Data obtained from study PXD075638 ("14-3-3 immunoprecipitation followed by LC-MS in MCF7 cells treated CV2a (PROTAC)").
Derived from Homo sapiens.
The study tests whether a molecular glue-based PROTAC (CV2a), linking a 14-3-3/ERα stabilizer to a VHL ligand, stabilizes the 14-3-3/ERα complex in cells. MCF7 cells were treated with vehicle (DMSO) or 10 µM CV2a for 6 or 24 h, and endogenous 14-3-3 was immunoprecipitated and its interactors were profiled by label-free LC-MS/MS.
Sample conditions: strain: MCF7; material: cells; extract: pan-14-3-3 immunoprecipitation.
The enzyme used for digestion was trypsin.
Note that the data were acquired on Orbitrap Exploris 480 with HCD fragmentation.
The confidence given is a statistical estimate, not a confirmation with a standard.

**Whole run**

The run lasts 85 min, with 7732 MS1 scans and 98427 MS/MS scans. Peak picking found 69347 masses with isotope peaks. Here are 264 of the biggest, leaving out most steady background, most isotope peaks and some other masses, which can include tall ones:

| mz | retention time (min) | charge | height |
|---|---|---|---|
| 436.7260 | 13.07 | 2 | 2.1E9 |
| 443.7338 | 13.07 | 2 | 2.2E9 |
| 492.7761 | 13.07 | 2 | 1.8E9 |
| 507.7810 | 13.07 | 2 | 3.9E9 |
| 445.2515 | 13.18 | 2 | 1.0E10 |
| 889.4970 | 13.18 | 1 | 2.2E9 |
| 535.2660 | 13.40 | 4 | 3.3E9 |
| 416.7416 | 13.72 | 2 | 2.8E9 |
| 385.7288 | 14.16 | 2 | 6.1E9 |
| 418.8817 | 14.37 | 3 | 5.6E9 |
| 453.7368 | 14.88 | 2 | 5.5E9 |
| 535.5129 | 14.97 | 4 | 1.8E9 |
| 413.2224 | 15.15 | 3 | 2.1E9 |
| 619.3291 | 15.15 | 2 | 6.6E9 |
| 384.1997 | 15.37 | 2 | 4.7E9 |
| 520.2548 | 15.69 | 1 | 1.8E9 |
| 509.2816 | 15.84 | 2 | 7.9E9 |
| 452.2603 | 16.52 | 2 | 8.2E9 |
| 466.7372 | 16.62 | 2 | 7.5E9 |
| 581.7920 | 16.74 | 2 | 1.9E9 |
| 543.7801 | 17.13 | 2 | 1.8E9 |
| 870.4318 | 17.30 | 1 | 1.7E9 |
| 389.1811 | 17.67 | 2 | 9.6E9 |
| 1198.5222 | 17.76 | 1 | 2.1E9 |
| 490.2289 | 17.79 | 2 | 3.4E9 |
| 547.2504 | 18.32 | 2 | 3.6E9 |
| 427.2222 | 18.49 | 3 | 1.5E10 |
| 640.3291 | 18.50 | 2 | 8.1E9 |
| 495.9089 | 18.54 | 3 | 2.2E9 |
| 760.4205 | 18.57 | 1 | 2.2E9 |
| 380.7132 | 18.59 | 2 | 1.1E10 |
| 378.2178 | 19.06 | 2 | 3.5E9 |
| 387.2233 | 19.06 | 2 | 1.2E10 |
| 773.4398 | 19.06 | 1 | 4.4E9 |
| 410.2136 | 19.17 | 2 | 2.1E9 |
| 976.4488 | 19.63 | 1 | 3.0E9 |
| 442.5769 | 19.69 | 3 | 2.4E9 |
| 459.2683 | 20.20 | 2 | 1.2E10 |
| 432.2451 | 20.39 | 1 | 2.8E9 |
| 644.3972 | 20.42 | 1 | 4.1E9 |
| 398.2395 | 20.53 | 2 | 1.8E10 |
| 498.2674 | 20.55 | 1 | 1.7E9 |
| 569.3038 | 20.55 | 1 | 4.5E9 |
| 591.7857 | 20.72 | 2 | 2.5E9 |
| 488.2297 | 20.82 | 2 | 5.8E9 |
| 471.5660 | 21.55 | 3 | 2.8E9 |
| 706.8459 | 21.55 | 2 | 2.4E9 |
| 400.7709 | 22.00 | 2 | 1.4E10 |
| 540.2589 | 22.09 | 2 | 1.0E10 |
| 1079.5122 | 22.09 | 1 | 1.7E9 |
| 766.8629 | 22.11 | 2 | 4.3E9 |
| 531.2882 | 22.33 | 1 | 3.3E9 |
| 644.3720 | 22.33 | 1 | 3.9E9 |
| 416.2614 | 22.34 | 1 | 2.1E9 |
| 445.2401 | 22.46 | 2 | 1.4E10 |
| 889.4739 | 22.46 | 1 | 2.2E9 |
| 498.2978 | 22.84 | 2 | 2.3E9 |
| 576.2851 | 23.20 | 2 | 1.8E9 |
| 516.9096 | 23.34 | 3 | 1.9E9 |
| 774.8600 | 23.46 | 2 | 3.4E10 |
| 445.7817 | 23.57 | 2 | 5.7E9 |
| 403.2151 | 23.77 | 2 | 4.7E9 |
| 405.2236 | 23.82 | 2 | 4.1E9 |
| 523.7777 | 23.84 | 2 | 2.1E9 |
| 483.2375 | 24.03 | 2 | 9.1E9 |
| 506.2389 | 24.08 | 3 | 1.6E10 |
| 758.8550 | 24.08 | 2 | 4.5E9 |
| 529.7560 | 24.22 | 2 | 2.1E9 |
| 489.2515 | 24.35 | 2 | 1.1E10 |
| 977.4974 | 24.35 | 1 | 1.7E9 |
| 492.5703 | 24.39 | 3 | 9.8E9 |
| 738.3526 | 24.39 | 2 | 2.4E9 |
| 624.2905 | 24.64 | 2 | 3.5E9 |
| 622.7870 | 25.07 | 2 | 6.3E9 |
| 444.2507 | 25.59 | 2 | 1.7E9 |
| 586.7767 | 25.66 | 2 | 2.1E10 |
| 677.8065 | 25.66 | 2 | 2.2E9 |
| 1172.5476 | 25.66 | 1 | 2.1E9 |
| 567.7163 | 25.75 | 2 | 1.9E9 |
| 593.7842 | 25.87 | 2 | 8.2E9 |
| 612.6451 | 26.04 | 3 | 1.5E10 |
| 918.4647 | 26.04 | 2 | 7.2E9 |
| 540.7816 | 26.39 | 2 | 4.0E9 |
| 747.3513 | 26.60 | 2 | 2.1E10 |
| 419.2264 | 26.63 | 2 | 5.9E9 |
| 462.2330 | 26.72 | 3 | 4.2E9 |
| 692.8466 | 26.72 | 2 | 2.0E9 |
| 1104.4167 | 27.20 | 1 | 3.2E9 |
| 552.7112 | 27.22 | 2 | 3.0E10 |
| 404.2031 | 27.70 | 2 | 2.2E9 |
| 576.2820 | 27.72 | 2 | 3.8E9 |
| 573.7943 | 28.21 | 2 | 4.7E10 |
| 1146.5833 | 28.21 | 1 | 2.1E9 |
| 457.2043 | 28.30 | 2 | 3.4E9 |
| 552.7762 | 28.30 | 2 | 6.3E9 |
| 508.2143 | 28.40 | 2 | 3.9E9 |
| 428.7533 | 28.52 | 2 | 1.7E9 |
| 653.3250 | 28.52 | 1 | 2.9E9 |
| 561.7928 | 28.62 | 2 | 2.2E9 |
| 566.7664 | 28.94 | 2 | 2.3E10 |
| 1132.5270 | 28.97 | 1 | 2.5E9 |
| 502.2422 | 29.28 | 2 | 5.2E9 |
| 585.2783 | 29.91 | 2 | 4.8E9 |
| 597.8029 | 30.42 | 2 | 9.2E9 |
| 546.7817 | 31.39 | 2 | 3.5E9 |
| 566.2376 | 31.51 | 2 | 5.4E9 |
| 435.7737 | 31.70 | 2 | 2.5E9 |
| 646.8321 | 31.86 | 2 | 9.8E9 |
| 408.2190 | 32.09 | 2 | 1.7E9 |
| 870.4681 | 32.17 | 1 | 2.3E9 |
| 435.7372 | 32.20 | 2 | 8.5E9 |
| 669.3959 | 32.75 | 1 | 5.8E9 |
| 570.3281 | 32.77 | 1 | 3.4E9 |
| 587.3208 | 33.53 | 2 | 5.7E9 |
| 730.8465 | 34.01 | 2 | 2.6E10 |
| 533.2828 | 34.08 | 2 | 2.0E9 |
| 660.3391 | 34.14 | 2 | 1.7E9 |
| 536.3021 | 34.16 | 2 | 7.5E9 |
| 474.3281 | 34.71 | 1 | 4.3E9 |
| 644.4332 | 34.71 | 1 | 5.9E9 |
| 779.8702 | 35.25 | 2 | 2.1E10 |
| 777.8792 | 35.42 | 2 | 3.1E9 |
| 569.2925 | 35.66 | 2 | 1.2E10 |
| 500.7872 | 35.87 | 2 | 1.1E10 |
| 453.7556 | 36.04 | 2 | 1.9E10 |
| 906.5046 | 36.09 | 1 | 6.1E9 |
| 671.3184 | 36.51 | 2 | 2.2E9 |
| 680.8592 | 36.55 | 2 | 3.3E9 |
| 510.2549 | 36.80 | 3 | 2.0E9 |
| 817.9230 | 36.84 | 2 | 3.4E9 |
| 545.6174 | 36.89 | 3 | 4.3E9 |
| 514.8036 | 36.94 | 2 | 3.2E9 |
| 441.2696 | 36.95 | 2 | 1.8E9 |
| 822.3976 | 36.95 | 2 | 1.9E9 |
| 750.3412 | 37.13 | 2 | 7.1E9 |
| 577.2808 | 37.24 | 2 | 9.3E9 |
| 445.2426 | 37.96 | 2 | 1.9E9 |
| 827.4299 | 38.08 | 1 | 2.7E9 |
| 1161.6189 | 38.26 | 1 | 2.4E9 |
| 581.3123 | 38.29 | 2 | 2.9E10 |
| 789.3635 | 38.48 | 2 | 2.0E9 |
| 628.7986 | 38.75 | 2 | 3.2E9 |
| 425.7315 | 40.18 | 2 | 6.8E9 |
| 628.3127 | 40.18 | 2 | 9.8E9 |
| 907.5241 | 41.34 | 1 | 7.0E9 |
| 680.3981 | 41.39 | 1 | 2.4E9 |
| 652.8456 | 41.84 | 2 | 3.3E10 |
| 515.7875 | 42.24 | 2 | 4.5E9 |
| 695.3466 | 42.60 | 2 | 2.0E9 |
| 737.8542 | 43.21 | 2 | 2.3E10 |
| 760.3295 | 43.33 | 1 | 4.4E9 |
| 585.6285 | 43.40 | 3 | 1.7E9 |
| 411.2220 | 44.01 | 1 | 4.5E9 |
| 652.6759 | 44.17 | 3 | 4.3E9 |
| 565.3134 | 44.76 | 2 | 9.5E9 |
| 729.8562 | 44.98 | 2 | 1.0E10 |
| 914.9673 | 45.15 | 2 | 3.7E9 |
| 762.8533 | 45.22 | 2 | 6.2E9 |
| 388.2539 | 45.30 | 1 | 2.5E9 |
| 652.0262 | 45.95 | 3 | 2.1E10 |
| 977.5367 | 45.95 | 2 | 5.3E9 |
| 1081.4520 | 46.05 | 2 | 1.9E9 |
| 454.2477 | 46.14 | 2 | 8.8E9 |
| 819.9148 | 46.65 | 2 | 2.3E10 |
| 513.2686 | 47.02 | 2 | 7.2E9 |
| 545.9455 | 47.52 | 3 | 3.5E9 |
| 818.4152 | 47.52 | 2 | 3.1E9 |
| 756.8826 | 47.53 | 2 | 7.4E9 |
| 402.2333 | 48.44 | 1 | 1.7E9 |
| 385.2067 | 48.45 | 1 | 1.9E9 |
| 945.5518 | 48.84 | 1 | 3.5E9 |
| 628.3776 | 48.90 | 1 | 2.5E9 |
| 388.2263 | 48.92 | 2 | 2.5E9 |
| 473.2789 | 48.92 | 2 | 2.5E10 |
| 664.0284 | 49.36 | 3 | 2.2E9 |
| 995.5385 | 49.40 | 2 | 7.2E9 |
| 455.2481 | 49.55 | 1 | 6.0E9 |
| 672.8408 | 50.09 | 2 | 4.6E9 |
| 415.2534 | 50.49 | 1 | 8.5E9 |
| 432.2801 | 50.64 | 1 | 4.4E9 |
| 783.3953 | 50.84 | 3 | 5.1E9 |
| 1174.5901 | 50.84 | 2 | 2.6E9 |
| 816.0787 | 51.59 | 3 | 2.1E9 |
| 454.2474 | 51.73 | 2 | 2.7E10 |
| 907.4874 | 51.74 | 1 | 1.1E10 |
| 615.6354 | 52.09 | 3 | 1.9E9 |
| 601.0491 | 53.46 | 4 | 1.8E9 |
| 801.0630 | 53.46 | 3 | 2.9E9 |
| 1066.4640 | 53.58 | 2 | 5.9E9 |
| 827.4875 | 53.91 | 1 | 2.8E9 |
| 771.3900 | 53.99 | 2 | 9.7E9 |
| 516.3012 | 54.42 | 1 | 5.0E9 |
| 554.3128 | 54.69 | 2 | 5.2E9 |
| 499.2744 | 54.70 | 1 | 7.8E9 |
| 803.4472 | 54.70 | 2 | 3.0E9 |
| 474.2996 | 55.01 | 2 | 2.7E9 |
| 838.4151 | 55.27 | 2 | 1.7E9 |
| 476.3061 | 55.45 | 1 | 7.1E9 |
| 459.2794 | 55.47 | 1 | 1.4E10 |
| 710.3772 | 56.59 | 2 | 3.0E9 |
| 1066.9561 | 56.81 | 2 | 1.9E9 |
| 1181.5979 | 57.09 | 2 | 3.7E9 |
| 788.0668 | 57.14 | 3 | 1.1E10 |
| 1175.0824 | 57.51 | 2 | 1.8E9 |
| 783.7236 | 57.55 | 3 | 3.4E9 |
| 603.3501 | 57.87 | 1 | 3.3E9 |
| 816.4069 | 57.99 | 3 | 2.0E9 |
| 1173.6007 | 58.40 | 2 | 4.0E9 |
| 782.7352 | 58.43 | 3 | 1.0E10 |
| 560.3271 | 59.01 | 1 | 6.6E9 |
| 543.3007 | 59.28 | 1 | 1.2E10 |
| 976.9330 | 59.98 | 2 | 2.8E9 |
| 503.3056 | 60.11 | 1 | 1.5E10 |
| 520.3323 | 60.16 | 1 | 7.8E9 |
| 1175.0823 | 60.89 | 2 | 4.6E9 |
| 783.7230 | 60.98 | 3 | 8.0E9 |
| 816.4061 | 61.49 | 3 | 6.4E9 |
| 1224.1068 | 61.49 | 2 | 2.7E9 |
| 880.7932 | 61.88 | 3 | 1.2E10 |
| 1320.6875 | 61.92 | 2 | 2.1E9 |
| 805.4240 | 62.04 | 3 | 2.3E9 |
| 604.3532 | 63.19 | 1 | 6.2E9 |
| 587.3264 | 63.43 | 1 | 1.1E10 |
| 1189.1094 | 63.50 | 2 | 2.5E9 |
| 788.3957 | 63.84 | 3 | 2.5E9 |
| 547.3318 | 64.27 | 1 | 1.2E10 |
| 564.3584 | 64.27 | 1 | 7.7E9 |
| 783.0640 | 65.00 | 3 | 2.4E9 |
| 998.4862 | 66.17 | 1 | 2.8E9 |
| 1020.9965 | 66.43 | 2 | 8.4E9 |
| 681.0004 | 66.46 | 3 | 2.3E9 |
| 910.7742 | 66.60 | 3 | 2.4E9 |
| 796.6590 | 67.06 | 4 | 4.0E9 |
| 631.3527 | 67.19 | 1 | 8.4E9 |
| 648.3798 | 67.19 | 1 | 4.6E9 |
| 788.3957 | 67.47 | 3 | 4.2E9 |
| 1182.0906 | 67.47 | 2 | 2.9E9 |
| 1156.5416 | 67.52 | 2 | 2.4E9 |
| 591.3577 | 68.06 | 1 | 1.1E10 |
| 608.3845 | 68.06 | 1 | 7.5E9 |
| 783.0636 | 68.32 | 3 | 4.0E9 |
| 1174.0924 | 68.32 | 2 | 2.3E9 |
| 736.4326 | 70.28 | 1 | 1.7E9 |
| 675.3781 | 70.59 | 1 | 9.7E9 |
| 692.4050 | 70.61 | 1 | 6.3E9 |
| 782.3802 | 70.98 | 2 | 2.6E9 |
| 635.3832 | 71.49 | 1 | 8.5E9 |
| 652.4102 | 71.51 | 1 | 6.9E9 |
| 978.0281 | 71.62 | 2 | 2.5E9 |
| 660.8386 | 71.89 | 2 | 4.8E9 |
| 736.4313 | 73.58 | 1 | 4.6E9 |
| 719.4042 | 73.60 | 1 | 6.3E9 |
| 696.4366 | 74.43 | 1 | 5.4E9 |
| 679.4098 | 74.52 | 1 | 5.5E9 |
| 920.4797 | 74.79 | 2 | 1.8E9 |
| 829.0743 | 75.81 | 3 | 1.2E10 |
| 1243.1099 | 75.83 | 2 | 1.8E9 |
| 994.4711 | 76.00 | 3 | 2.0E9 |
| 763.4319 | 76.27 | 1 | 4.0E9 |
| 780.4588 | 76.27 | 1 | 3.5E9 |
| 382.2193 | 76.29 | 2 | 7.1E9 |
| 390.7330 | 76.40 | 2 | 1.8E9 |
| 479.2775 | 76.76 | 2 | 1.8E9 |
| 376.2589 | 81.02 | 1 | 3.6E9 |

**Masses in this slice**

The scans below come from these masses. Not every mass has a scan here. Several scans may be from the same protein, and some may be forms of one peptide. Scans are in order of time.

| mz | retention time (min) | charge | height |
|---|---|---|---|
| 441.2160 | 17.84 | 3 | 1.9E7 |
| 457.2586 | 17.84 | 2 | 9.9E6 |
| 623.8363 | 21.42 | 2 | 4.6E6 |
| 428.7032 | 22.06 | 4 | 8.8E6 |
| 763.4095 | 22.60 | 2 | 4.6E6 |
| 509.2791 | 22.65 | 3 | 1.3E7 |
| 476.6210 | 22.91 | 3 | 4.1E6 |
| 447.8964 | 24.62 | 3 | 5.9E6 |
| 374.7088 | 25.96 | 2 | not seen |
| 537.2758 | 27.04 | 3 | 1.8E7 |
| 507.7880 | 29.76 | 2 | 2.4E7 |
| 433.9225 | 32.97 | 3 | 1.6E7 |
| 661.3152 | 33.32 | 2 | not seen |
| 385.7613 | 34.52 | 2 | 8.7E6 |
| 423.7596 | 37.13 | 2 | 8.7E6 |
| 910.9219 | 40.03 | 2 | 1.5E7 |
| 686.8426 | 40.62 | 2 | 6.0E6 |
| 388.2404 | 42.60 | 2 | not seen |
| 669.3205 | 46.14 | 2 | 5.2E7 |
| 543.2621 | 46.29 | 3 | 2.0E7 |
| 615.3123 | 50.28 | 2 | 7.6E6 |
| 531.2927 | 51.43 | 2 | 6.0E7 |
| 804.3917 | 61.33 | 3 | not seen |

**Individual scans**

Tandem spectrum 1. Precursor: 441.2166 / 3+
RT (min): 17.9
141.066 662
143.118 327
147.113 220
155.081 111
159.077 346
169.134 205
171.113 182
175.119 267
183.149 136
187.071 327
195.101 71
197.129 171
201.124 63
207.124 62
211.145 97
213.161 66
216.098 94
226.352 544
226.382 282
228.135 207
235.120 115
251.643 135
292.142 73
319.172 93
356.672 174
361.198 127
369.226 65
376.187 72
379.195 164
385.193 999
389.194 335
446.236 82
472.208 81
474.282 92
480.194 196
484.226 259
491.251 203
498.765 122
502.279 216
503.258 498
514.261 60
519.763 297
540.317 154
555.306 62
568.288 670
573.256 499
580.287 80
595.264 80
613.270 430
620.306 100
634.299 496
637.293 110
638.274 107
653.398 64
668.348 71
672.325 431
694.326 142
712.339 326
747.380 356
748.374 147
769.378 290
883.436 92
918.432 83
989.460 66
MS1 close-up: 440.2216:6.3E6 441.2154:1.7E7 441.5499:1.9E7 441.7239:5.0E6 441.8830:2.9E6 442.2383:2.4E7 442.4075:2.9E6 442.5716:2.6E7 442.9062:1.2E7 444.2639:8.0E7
Peak identities:
147.11 → y1
159.08 → a2
187.07 → b2
201.12 → y2-NH3
292.14 → int GPH
379.20 → y13+++
389.19 → int PGPH
446.24 → y6
491.25 → y11++
502.28 → int PGPHL
503.26 → y7
519.76 → y12++
568.29 → y13++
634.30 → y8
747.38 → y9
Interpretation: ADPGPHLMGGGGGAK
Confidence: 99%
Next best: none
Source protein: Signal-induced proliferation-associated 1-like protein 3 (SIPA1L3, O60292)

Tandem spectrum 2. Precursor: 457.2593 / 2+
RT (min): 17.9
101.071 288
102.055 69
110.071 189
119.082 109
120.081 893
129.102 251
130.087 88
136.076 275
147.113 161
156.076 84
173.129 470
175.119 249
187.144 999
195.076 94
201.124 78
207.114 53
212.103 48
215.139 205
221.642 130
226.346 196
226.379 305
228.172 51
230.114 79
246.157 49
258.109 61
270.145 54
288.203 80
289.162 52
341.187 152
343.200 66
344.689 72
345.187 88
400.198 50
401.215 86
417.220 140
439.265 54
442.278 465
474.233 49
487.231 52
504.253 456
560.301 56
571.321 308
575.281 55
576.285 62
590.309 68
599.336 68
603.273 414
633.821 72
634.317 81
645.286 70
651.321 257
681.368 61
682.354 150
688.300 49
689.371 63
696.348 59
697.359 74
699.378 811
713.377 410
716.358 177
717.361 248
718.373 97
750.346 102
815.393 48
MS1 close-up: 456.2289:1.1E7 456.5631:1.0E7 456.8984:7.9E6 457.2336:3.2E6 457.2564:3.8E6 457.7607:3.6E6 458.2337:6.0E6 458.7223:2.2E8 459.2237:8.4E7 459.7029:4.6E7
Peak identities:
101.07 → immonium Q
102.06 → immonium E
175.12 → y1
187.14 → a2
215.14 → b2
221.64 → y4++
246.16 → y2
341.19 → y6-H2O++
343.20 → b3
442.28 → y4
571.32 → y5
681.37 → y6-H2O
682.35 → y6-NH3
699.38 → y6
Interpretation: TLQEPVAR
Confidence: 98%
Next best: none
Source protein: tRNA-uridine aminocarboxypropyltransferase 2 (DTWD2, Q8NBA8)

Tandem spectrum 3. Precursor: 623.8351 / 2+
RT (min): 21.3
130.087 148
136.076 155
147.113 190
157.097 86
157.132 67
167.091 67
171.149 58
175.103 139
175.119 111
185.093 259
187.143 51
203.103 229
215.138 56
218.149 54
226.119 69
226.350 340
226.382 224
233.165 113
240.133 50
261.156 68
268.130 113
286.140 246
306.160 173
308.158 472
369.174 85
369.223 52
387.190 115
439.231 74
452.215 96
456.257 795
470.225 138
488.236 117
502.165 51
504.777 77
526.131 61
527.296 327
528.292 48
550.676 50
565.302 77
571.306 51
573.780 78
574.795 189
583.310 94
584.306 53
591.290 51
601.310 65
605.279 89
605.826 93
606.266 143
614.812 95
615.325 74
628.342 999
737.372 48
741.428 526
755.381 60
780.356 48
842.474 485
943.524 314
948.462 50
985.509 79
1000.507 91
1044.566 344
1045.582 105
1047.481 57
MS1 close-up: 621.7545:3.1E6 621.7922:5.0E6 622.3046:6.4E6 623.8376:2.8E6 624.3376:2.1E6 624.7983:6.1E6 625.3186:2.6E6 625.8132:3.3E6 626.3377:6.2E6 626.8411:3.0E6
Peak identities:
175.12 → y1
185.09 → b2-H2O
187.14 → int TI-CO
203.10 → b2
215.14 → int TI
286.14 → b3-H2O
306.16 → y6-NH3++
387.19 → b4-H2O
439.23 → y4-NH3
456.26 → y4
488.24 → b5-H2O
527.30 → y5
615.33 → prec-NH3++
628.34 → y6
741.43 → y7
842.47 → y8
943.52 → y9
1044.57 → y10
Interpretation: TTTTTITAPPSR
Confidence: 99%
Next best: none
Source protein: Stearoyl-CoA desaturase (SCD, O00767)

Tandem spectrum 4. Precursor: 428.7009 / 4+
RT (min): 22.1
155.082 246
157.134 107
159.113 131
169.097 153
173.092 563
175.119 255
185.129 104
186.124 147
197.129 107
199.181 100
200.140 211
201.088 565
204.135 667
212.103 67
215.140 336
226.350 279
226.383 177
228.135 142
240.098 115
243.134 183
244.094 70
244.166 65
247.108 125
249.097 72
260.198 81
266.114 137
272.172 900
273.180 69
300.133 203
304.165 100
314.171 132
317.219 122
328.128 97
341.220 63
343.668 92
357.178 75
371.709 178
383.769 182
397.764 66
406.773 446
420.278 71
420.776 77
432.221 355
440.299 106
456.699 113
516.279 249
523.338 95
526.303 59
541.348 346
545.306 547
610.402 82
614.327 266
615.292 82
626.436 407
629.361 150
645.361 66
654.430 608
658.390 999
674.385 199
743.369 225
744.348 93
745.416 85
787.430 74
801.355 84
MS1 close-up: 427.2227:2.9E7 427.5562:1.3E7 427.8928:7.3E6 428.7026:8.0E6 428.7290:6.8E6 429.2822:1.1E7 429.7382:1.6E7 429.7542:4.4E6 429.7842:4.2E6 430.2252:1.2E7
Peak identities:
240.10 → b2-H2O
260.20 → y2
343.67 → y5++
456.70 → y7-NH3++
526.30 → y4
801.36 → y6
Interpretation: EQQHFLQDC(+57.02)HELK
Confidence: 90%
Next best: none
Source protein: Spectrin beta chain, non-erythrocytic 2 (SPTBN2, O15020)

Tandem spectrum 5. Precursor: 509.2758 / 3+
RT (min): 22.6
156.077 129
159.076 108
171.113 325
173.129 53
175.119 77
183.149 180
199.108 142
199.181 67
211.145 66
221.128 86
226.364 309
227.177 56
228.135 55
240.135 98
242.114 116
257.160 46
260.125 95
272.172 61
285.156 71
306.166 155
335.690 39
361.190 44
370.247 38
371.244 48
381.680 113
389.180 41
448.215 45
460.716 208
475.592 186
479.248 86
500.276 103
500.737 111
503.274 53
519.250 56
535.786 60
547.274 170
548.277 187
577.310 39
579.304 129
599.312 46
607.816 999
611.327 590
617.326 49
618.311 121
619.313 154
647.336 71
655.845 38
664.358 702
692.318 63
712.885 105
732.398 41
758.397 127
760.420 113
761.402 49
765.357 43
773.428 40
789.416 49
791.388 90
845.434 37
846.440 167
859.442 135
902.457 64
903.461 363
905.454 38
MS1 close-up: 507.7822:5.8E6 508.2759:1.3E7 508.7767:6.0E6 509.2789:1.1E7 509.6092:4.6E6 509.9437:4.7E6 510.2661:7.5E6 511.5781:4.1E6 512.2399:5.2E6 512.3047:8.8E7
Peak identities:
171.11 → a2
175.12 → y1
199.11 → b2
272.17 → y2
335.69 → y5++
475.59 → y13+++
479.25 → y8++
503.27 → prec-H2O+++
535.79 → y9++
579.30 → y10++
607.82 → y11++
619.31 → b12-NH3++
655.85 → y12-NH3++
664.36 → y12++
712.89 → y13++
Interpretation: TPLGSISAENQRPR
Confidence: 99%
Next best: none
Source protein: Protein TANC1 (TANC1, Q9C0D5)
Another precursor seems to contribute: LGGGLAPDTSK (2+, m/z 508.28): b3 228.14, b4 285.16, y5 547.27, y6 618.31, y9 845.43, y10 902.46

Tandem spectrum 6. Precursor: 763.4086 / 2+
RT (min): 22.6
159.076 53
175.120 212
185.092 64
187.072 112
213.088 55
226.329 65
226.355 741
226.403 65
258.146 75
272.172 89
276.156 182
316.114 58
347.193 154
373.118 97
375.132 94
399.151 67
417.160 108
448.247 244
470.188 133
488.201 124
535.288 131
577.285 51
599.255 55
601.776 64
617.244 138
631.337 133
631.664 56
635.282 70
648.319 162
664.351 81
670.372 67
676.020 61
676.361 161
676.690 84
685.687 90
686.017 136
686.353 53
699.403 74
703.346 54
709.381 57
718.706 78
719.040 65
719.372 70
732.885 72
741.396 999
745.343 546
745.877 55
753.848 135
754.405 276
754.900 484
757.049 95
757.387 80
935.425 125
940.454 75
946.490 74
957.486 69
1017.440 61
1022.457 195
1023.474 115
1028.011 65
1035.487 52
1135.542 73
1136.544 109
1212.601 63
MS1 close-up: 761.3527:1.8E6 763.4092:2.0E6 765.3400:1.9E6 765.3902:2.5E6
Same neutral mass as scan 5, at another charge and at about the same time. Recurring here: scan 5's y1, y2 and y12++.
Peak identities:
175.12 → y1
272.17 → y2
664.35 → y12++
670.37 → y5
676.36 → b13++
709.38 → b8-H2O
754.41 → prec-H2O++
754.90 → prec-NH3++
940.45 → y8-NH3
957.49 → y8
Interpretation: TPLGSISAENQRPR
Confidence: 90%
Next best: none
Source protein: Protein TANC1 (TANC1, Q9C0D5)

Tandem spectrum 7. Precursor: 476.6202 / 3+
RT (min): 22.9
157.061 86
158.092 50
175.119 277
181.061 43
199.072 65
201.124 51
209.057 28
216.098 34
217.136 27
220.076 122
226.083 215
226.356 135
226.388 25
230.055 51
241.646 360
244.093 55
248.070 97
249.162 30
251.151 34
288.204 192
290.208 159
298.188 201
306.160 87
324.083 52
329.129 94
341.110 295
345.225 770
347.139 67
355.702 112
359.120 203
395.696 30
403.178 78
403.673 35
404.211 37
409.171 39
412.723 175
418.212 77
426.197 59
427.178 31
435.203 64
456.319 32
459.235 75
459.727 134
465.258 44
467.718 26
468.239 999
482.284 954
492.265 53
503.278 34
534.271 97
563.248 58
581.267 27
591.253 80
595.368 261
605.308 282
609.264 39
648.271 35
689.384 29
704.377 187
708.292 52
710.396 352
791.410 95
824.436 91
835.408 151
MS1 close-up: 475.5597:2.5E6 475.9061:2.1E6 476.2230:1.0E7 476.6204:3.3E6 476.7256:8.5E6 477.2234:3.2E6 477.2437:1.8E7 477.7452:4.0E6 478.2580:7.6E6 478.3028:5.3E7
Peak identities:
456.32 → y4
Interpretation: KTSEVDLAKPLVK
Confidence: 60%
Next best: none
Source protein: Programmed cell death 6-interacting protein (PDCD6IP, Q8WUM4), if the peptide is right
Another precursor seems to contribute: C(+57.02)SVAVEMR (2+, m/z 476.22): y1 175.12, b2 248.07, y2 306.16, b3 347.14, y3 435.20, y4 534.27, y5 605.31, y6 704.38, y7 791.41

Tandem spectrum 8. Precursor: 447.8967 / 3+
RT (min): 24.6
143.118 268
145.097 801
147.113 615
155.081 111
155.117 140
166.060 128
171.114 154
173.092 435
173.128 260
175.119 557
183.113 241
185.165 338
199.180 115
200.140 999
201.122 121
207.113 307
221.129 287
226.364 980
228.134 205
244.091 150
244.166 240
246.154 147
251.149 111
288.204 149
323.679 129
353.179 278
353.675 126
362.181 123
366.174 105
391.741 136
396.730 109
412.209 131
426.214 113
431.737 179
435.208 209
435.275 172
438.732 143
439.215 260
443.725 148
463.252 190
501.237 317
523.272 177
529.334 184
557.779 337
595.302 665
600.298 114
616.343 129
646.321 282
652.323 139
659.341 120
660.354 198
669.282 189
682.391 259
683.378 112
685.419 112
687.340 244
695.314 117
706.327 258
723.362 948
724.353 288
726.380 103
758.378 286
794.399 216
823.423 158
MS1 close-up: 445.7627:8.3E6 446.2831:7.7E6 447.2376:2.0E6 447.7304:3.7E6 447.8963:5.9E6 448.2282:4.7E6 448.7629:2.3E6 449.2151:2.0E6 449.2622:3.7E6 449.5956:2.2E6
Peak identities:
147.11 → y1
200.14 → a2
228.13 → b2
435.21 → y9-NH3++
439.22 → b4-NH3
443.73 → y9++
463.25 → y5
501.24 → y10++
557.78 → y11++
687.34 → y7
758.38 → y8
Interpretation: NLLDQASHSAGTK
Confidence: 99%
Next best: none
Source protein: Transient receptor potential cation channel subfamily M member 4 (TRPM4, Q8TD43)

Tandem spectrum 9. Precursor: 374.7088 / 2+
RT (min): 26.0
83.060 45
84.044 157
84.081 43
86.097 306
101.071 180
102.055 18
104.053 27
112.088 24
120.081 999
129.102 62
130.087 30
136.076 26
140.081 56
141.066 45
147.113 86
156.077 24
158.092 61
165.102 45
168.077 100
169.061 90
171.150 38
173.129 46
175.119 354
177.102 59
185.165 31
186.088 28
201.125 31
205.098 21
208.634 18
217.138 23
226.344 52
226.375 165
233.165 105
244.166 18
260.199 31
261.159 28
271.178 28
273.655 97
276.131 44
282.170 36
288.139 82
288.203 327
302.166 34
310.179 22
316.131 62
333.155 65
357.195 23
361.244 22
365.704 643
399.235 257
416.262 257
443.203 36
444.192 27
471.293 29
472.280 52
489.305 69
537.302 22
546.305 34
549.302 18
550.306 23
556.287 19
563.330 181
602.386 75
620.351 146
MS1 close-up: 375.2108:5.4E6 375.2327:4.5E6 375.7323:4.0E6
Peak identities:
84.04 → immonium Q-NH3
86.10 → immonium L/I
101.07 → a1
112.09 → immonium R-NH3
120.08 → immonium F
158.09 → y1-NH3
175.12 → y1
177.10 → int FG-CO
186.09 → int GAG
205.10 → int FG
208.63 → y4++
271.18 → y2-NH3
276.13 → b2
288.20 → y2
302.17 → y6-NH3++
316.13 → b3-NH3
333.16 → b3
365.70 → prec-H2O++
399.24 → y4-NH3
416.26 → y4
443.20 → b5-H2O
444.19 → b5-NH3
556.29 → b6-H2O
620.35 → y6
Interpretation: QFGAGIR
Confidence: 85%
Next best: none
Source protein: Sorting and assembly machinery component 50 homolog (SAMM50, Q9Y512)

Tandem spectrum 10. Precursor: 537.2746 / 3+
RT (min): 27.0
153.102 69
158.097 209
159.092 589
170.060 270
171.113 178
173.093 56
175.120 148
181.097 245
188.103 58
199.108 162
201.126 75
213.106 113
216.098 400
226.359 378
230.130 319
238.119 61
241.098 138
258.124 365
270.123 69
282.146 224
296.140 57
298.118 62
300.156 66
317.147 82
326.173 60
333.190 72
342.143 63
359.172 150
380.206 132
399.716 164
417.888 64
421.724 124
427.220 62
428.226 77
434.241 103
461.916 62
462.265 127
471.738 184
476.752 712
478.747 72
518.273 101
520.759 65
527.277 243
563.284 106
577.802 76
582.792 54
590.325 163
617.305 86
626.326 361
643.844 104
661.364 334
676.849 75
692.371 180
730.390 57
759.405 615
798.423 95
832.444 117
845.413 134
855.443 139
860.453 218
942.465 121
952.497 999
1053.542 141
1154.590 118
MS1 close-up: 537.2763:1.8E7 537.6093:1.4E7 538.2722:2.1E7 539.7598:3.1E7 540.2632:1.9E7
Peak identities:
159.09 → immonium W
171.11 → int TP-CO
173.09 → int AT
175.12 → y1
181.10 → int TP-H2O
188.10 → int QS-CO
199.11 → int TP
201.13 → int SL
216.10 → int QS
230.13 → a2
258.12 → b2
282.15 → int TPT-H2O
300.16 → int TPT
359.17 → b3
399.72 → y7++
417.89 → y12+++
428.23 → y8++
462.27 → y4
476.75 → y9++
518.27 → y10-H2O++
527.28 → y10++
577.80 → y11++
590.33 → y5
626.33 → y12++
661.36 → y6
676.85 → y13++
798.42 → y7
855.44 → y8
952.50 → y9
1053.54 → y10
1154.59 → y11
Interpretation: WATPTTPGHAQSLSR
Confidence: 99%
Next best: none
Source protein: Signal-induced proliferation-associated 1-like protein 3 (SIPA1L3, O60292)

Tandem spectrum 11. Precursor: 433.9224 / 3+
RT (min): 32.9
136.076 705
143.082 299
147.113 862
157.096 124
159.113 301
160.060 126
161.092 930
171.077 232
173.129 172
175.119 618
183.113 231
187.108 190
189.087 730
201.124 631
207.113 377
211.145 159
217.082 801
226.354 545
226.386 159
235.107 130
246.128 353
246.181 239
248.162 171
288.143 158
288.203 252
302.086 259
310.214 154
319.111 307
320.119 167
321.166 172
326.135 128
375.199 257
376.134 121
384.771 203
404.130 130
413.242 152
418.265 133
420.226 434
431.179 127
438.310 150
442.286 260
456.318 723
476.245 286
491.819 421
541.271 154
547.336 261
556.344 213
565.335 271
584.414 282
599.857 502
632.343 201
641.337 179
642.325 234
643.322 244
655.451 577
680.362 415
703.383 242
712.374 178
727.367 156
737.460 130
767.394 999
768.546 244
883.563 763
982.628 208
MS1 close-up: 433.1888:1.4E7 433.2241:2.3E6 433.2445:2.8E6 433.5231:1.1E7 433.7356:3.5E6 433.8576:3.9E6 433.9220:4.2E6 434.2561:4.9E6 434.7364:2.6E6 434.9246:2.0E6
Peak identities:
147.11 → y1
161.09 → a2
171.08 → b2-H2O
189.09 → b2
246.18 → y2
310.21 → int PLV
384.77 → y7++
431.18 → int SEVD
438.31 → y4-H2O
442.29 → y8++
456.32 → y4
491.82 → y9++
547.34 → y10-H2O++
556.34 → y10++
584.41 → y5
599.86 → y11++
655.45 → y6
883.56 → y8
982.63 → y9
Interpretation: TSEVDLAKPLVK
Confidence: 99%
Next best: none
Source protein: Programmed cell death 6-interacting protein (PDCD6IP, Q8WUM4)

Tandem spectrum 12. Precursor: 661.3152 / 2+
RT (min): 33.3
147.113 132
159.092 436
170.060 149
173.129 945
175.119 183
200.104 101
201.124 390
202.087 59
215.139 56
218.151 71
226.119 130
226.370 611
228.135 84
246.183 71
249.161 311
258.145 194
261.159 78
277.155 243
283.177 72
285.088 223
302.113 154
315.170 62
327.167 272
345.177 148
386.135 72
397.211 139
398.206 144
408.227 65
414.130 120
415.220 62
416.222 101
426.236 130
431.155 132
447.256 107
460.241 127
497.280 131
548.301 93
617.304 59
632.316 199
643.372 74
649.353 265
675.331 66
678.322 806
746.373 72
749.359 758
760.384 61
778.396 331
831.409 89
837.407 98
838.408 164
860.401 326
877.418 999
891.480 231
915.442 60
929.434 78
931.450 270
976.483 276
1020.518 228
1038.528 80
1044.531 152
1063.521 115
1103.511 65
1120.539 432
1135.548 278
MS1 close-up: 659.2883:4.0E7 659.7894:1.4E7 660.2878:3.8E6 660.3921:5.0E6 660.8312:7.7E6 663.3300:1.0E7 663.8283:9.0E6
Peak identities:
147.11 → y1
159.09 → immonium W
201.12 → y2-NH3
218.15 → y2
302.11 → b2
431.16 → b3
447.26 → y4
548.30 → y5
649.35 → y6
760.38 → y7-H2O
778.40 → y7
891.48 → y8
1020.52 → y9
1135.55 → y10
Interpretation: WDELETTTQAK
Confidence: 99%
Next best: none
Source protein: Spectrin beta chain, non-erythrocytic 2 (SPTBN2, O15020)

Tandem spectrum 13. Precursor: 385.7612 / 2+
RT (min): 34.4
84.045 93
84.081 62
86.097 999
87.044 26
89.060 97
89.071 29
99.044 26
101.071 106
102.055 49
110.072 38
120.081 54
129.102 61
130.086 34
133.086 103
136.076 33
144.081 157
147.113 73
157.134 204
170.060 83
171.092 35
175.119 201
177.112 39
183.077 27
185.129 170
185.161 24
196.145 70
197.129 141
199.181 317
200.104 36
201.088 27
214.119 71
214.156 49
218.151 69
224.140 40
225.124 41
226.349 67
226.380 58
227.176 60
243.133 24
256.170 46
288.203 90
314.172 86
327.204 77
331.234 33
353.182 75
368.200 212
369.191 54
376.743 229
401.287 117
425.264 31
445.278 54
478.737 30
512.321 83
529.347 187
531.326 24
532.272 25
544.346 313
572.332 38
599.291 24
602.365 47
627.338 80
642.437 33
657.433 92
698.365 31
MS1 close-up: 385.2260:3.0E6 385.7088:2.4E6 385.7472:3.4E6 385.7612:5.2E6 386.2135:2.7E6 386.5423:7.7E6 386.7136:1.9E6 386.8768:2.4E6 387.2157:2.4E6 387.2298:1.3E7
Peak identities:
84.08 → immonium K-NH3
86.10 → immonium L/I
129.10 → y1-H2O
130.09 → y1-NH3
147.11 → y1
199.18 → a2
218.15 → y2
227.18 → b2
327.20 → int IVN
331.23 → y3
445.28 → y4
544.35 → y5
657.43 → y6
Interpretation: LIVNIAK
Confidence: 99%
Next best: none
Source protein: Kinesin-like protein KIF14 (KIF14, Q15058)

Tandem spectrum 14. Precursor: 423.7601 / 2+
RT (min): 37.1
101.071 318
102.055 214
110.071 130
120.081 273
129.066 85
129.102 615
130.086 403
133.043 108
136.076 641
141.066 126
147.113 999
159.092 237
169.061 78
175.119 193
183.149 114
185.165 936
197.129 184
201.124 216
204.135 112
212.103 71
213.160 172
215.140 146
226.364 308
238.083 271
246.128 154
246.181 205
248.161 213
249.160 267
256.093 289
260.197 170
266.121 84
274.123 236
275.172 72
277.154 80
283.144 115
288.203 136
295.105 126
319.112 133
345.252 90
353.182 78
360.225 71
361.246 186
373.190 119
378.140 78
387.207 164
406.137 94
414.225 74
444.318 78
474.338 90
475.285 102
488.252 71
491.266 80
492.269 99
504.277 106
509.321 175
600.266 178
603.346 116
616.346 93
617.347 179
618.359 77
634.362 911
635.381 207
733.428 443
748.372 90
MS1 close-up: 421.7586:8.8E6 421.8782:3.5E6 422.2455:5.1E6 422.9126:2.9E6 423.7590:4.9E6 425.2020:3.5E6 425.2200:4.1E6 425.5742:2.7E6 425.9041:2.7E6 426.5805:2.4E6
Peak identities:
129.10 → y1-H2O
130.09 → y1-NH3
133.04 → immonium C(cam)
147.11 → y1
185.17 → a2
213.16 → b2
248.16 → y2
361.25 → y3
373.19 → b3
387.21 → int C(+57.02)LL
488.25 → int C(+57.02)LLT
616.35 → y5-H2O
634.36 → y5
733.43 → y6
Interpretation: LVC(+57.02)LLTK
Confidence: 99%
Next best: none
Source protein: Protein TANC1 (TANC1, Q9C0D5)

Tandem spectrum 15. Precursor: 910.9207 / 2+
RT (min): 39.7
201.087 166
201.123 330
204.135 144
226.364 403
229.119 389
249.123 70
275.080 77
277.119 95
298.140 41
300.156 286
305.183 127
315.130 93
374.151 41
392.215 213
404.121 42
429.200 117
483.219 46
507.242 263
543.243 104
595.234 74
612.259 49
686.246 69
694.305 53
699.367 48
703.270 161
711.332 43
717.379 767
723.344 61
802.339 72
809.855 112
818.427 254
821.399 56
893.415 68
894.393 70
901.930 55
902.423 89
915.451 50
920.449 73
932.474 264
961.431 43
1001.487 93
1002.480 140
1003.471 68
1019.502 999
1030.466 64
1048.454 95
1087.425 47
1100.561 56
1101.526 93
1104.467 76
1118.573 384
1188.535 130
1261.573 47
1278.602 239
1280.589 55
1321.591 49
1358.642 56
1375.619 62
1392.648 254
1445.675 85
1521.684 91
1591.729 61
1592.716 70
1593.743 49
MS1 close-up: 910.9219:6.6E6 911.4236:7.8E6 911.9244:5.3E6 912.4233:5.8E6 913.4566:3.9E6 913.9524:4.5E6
Peak identities:
201.09 → int AE
201.12 → a2
204.14 → y2
229.12 → b2
275.08 → int NC(+57.02)
300.16 → b3
305.18 → y3
315.13 → int AEN
374.15 → int NC(+57.02)V
392.22 → y4
404.12 → int ENC(+57.02)
429.20 → b4
507.24 → y5
543.24 → b5
686.25 → b6-NH3
699.37 → y7-H2O
703.27 → b6
717.38 → y7
802.34 → b7
818.43 → y8
915.45 → y9-NH3
932.47 → y9
1001.49 → y10-H2O
1002.48 → y10-NH3
1019.50 → y10
1100.56 → y11-H2O
1104.47 → b10
1118.57 → y11
1261.57 → y12-NH3
1278.60 → y12
1375.62 → y13-NH3
1392.65 → y13
1521.68 → y14
1592.72 → y15
Interpretation: DLAENC(+57.02)VSNTPIDSTGK
Confidence: 99%
Next best: none
Source protein: Signal-induced proliferation-associated 1-like protein 3 (SIPA1L3, O60292)

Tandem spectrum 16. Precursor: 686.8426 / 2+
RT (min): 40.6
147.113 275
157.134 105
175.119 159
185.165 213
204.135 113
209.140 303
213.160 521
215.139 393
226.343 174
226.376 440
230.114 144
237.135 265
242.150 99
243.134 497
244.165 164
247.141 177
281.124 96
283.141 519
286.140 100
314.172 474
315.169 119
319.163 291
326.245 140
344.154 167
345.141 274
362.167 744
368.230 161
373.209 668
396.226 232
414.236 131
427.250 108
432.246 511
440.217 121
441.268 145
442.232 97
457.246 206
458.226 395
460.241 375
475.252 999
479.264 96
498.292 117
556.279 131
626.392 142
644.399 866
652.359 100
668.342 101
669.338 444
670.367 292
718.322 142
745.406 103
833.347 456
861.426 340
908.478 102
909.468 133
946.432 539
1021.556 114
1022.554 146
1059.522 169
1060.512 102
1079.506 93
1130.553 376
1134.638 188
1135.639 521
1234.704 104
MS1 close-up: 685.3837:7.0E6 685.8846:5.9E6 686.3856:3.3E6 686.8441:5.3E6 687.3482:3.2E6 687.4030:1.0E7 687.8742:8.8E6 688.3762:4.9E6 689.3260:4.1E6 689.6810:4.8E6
Peak identities:
147.11 → y1
215.14 → a2
243.13 → b2
244.17 → y2
283.14 → int ANP
314.17 → b3
718.32 → y6
833.35 → y7
946.43 → y8
1059.52 → y9
1130.55 → y10
Interpretation: LEALLDEC(+57.02)ANPK
Confidence: 99%
Next best: none
Source protein: Divergent protein kinase domain 2A (DIPK2A, Q8NDZ4)

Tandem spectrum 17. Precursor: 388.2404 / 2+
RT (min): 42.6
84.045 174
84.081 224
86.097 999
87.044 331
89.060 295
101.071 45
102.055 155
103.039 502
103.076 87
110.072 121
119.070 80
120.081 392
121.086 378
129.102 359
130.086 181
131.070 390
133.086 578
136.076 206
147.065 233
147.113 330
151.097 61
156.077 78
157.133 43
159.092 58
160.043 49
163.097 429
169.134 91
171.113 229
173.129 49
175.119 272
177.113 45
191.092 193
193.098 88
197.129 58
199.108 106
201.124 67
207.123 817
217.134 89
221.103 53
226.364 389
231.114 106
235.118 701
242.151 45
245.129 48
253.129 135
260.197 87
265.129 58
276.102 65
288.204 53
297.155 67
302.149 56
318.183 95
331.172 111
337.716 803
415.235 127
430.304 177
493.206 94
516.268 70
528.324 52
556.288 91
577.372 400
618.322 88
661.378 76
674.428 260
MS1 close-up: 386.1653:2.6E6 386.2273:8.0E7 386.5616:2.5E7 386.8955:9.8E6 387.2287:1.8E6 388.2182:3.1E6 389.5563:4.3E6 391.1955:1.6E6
Peak identities:
84.08 → immonium K-NH3
86.10 → immonium L/I
120.08 → immonium F
129.10 → y1-H2O
130.09 → y1-NH3
147.11 → y1
171.11 → a2
199.11 → b2
260.20 → y2
302.15 → int PFG
318.18 → a3
337.72 → y6++
415.24 → int PFGL
430.30 → y4
577.37 → y5
674.43 → y6
Interpretation: TPFGLIK
Confidence: 99%
Next best: none
Source protein: Calpain-9 (CAPN9, O14815)

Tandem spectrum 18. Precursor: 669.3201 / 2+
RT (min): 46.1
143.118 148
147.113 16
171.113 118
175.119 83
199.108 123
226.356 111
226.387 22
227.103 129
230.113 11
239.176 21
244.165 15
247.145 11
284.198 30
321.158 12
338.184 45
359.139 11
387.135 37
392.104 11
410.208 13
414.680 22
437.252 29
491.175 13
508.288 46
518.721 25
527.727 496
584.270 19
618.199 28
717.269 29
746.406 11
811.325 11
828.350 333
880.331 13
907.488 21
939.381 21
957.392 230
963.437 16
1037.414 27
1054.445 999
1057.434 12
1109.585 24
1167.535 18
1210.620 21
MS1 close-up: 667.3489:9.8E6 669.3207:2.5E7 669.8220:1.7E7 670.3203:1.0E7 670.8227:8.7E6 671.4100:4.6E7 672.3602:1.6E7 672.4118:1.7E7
Peak identities:
143.12 → a2
171.11 → b2
175.12 → y1
199.11 → int PE-CO
227.10 → int PE
284.20 → b3
321.16 → y2-NH3
338.18 → y2
387.14 → int PEC(+57.02)
392.10 → int C(+57.02)C(+57.02)A
414.68 → y6++
437.25 → y3
491.18 → int C(+57.02)C(+57.02)AV
508.29 → y4
518.72 → y8-H2O++
527.73 → y8++
584.27 → y9++
618.20 → int PEC(+57.02)C(+57.02)A
717.27 → int PEC(+57.02)C(+57.02)AV
811.33 → y6-NH3
828.35 → y6
939.38 → y7-H2O
957.39 → y7
1037.41 → y8-NH3
1054.45 → y8
1167.54 → y9
Interpretation: GLIPEC(+57.02)C(+57.02)AVYR
Confidence: 99%
Next best: none
Source protein: Serine/threonine-protein kinase B-raf (BRAF, P15056)

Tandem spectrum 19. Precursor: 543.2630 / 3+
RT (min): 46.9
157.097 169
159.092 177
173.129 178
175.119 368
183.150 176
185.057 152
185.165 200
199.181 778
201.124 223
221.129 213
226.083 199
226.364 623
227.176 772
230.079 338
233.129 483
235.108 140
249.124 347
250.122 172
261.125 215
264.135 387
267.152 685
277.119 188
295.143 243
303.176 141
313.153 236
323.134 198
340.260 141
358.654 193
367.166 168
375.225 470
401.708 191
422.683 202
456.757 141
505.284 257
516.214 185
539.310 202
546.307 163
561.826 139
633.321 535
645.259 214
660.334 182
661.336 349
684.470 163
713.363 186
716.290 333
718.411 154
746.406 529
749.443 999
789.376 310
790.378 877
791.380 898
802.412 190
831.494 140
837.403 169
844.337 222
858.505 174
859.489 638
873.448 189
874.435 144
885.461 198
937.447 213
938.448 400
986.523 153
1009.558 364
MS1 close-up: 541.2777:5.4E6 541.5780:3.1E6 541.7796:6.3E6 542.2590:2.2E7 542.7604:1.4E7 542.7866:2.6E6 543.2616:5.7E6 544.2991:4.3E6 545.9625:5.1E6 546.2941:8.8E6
Peak identities: nothing assigned
Interpretation: none found

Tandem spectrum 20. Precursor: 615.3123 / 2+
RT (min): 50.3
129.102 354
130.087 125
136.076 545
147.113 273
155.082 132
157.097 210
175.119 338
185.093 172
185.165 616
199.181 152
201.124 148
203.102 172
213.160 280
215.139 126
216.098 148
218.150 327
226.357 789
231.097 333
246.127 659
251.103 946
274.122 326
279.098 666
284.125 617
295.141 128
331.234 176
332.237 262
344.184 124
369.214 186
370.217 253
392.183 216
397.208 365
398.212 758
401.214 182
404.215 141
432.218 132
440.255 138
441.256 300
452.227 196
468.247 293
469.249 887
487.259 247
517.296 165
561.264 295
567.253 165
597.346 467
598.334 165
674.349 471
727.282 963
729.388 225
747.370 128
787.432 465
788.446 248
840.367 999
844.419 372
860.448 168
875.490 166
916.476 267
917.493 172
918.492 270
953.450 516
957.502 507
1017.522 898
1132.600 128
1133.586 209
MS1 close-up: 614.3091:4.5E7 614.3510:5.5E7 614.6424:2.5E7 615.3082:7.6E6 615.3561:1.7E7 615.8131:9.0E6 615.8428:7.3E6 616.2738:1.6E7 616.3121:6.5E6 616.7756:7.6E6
Peak identities: nothing assigned
Interpretation: no reliable match

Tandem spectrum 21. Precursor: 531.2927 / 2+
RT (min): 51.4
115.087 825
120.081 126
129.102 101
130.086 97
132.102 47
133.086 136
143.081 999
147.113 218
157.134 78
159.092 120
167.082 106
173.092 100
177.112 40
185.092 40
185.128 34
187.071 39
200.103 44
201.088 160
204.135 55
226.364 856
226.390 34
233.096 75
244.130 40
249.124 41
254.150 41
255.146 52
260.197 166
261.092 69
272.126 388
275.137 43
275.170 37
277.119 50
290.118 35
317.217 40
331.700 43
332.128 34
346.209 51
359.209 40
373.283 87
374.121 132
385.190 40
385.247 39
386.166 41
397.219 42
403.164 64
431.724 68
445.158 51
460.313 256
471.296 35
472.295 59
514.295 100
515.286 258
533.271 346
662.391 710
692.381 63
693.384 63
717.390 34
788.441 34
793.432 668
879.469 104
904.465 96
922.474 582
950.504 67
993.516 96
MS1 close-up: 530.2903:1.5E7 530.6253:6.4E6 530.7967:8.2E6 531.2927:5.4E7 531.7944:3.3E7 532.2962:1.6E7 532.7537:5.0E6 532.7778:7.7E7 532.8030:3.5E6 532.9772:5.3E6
Peak identities: nothing assigned
Interpretation: no peptide assigned

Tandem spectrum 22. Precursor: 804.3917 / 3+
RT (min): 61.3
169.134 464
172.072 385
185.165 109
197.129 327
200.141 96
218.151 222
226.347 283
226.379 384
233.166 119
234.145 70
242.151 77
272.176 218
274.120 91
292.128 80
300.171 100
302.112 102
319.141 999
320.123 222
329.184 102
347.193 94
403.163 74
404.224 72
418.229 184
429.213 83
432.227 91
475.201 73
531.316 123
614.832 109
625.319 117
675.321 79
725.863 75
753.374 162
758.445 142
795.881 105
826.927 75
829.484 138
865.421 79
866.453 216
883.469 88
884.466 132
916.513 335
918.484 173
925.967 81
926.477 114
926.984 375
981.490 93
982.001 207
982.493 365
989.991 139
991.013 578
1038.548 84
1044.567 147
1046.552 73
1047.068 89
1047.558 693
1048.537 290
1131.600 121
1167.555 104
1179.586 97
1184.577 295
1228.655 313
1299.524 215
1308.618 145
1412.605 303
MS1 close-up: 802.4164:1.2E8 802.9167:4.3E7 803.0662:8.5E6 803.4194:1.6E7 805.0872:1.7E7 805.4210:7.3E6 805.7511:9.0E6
Peak identities: nothing assigned
Interpretation: unidentified

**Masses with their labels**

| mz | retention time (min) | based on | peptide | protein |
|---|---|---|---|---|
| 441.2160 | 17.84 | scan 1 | ADPGPHLMGGGGGAK | SIPA1L3 |
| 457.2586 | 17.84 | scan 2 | TLQEPVAR | DTWD2 |
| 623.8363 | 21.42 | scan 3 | TTTTTITAPPSR | SCD |
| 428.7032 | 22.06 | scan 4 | EQQHFLQDC(+57.02)HELK | SPTBN2 |
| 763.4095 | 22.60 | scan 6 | TPLGSISAENQRPR | TANC1 |
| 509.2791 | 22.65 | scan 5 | TPLGSISAENQRPR | TANC1 |
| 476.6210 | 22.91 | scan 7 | KTSEVDLAKPLVK (uncertain) | PDCD6IP, if the peptide is right |
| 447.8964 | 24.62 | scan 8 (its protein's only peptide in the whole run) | NLLDQASHSAGTK | TRPM4 (rests on one peptide) |
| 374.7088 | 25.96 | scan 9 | QFGAGIR | SAMM50 |
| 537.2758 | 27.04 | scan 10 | WATPTTPGHAQSLSR | SIPA1L3 |
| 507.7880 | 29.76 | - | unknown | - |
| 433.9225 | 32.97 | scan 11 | TSEVDLAKPLVK | PDCD6IP |
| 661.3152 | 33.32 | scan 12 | WDELETTTQAK | SPTBN2 |
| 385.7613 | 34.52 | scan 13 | LIVNIAK | KIF14 |
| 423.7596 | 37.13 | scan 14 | LVC(+57.02)LLTK | TANC1 |
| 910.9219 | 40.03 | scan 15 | DLAENC(+57.02)VSNTPIDSTGK | SIPA1L3 |
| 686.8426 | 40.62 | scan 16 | LEALLDEC(+57.02)ANPK | DIPK2A |
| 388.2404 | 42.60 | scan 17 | TPFGLIK | CAPN9 |
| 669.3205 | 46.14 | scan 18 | GLIPEC(+57.02)C(+57.02)AVYR | BRAF |
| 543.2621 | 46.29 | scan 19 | unknown | - |
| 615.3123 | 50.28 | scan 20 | unknown | - |
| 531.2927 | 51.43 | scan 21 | unknown | - |
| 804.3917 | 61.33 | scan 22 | unknown | - |

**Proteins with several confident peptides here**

- Scans 1, 10 and 15: 3 peptides of Signal-induced proliferation-associated 1-like protein 3 (SIPA1L3, O60292). These scans cover residues 244-258, 827-843 and 1098-1112 of its 1781 residues.
- Scans 4 and 12: 2 peptides of Spectrin beta chain, non-erythrocytic 2 (SPTBN2, O15020). These scans cover residues 1279-1291 and 1365-1375 of its 2390 residues.
- Scans 5, 6 and 14: 2 peptides of Protein TANC1 (TANC1, Q9C0D5). These scans cover residues 478-491 and 983-989 of its 1861 residues.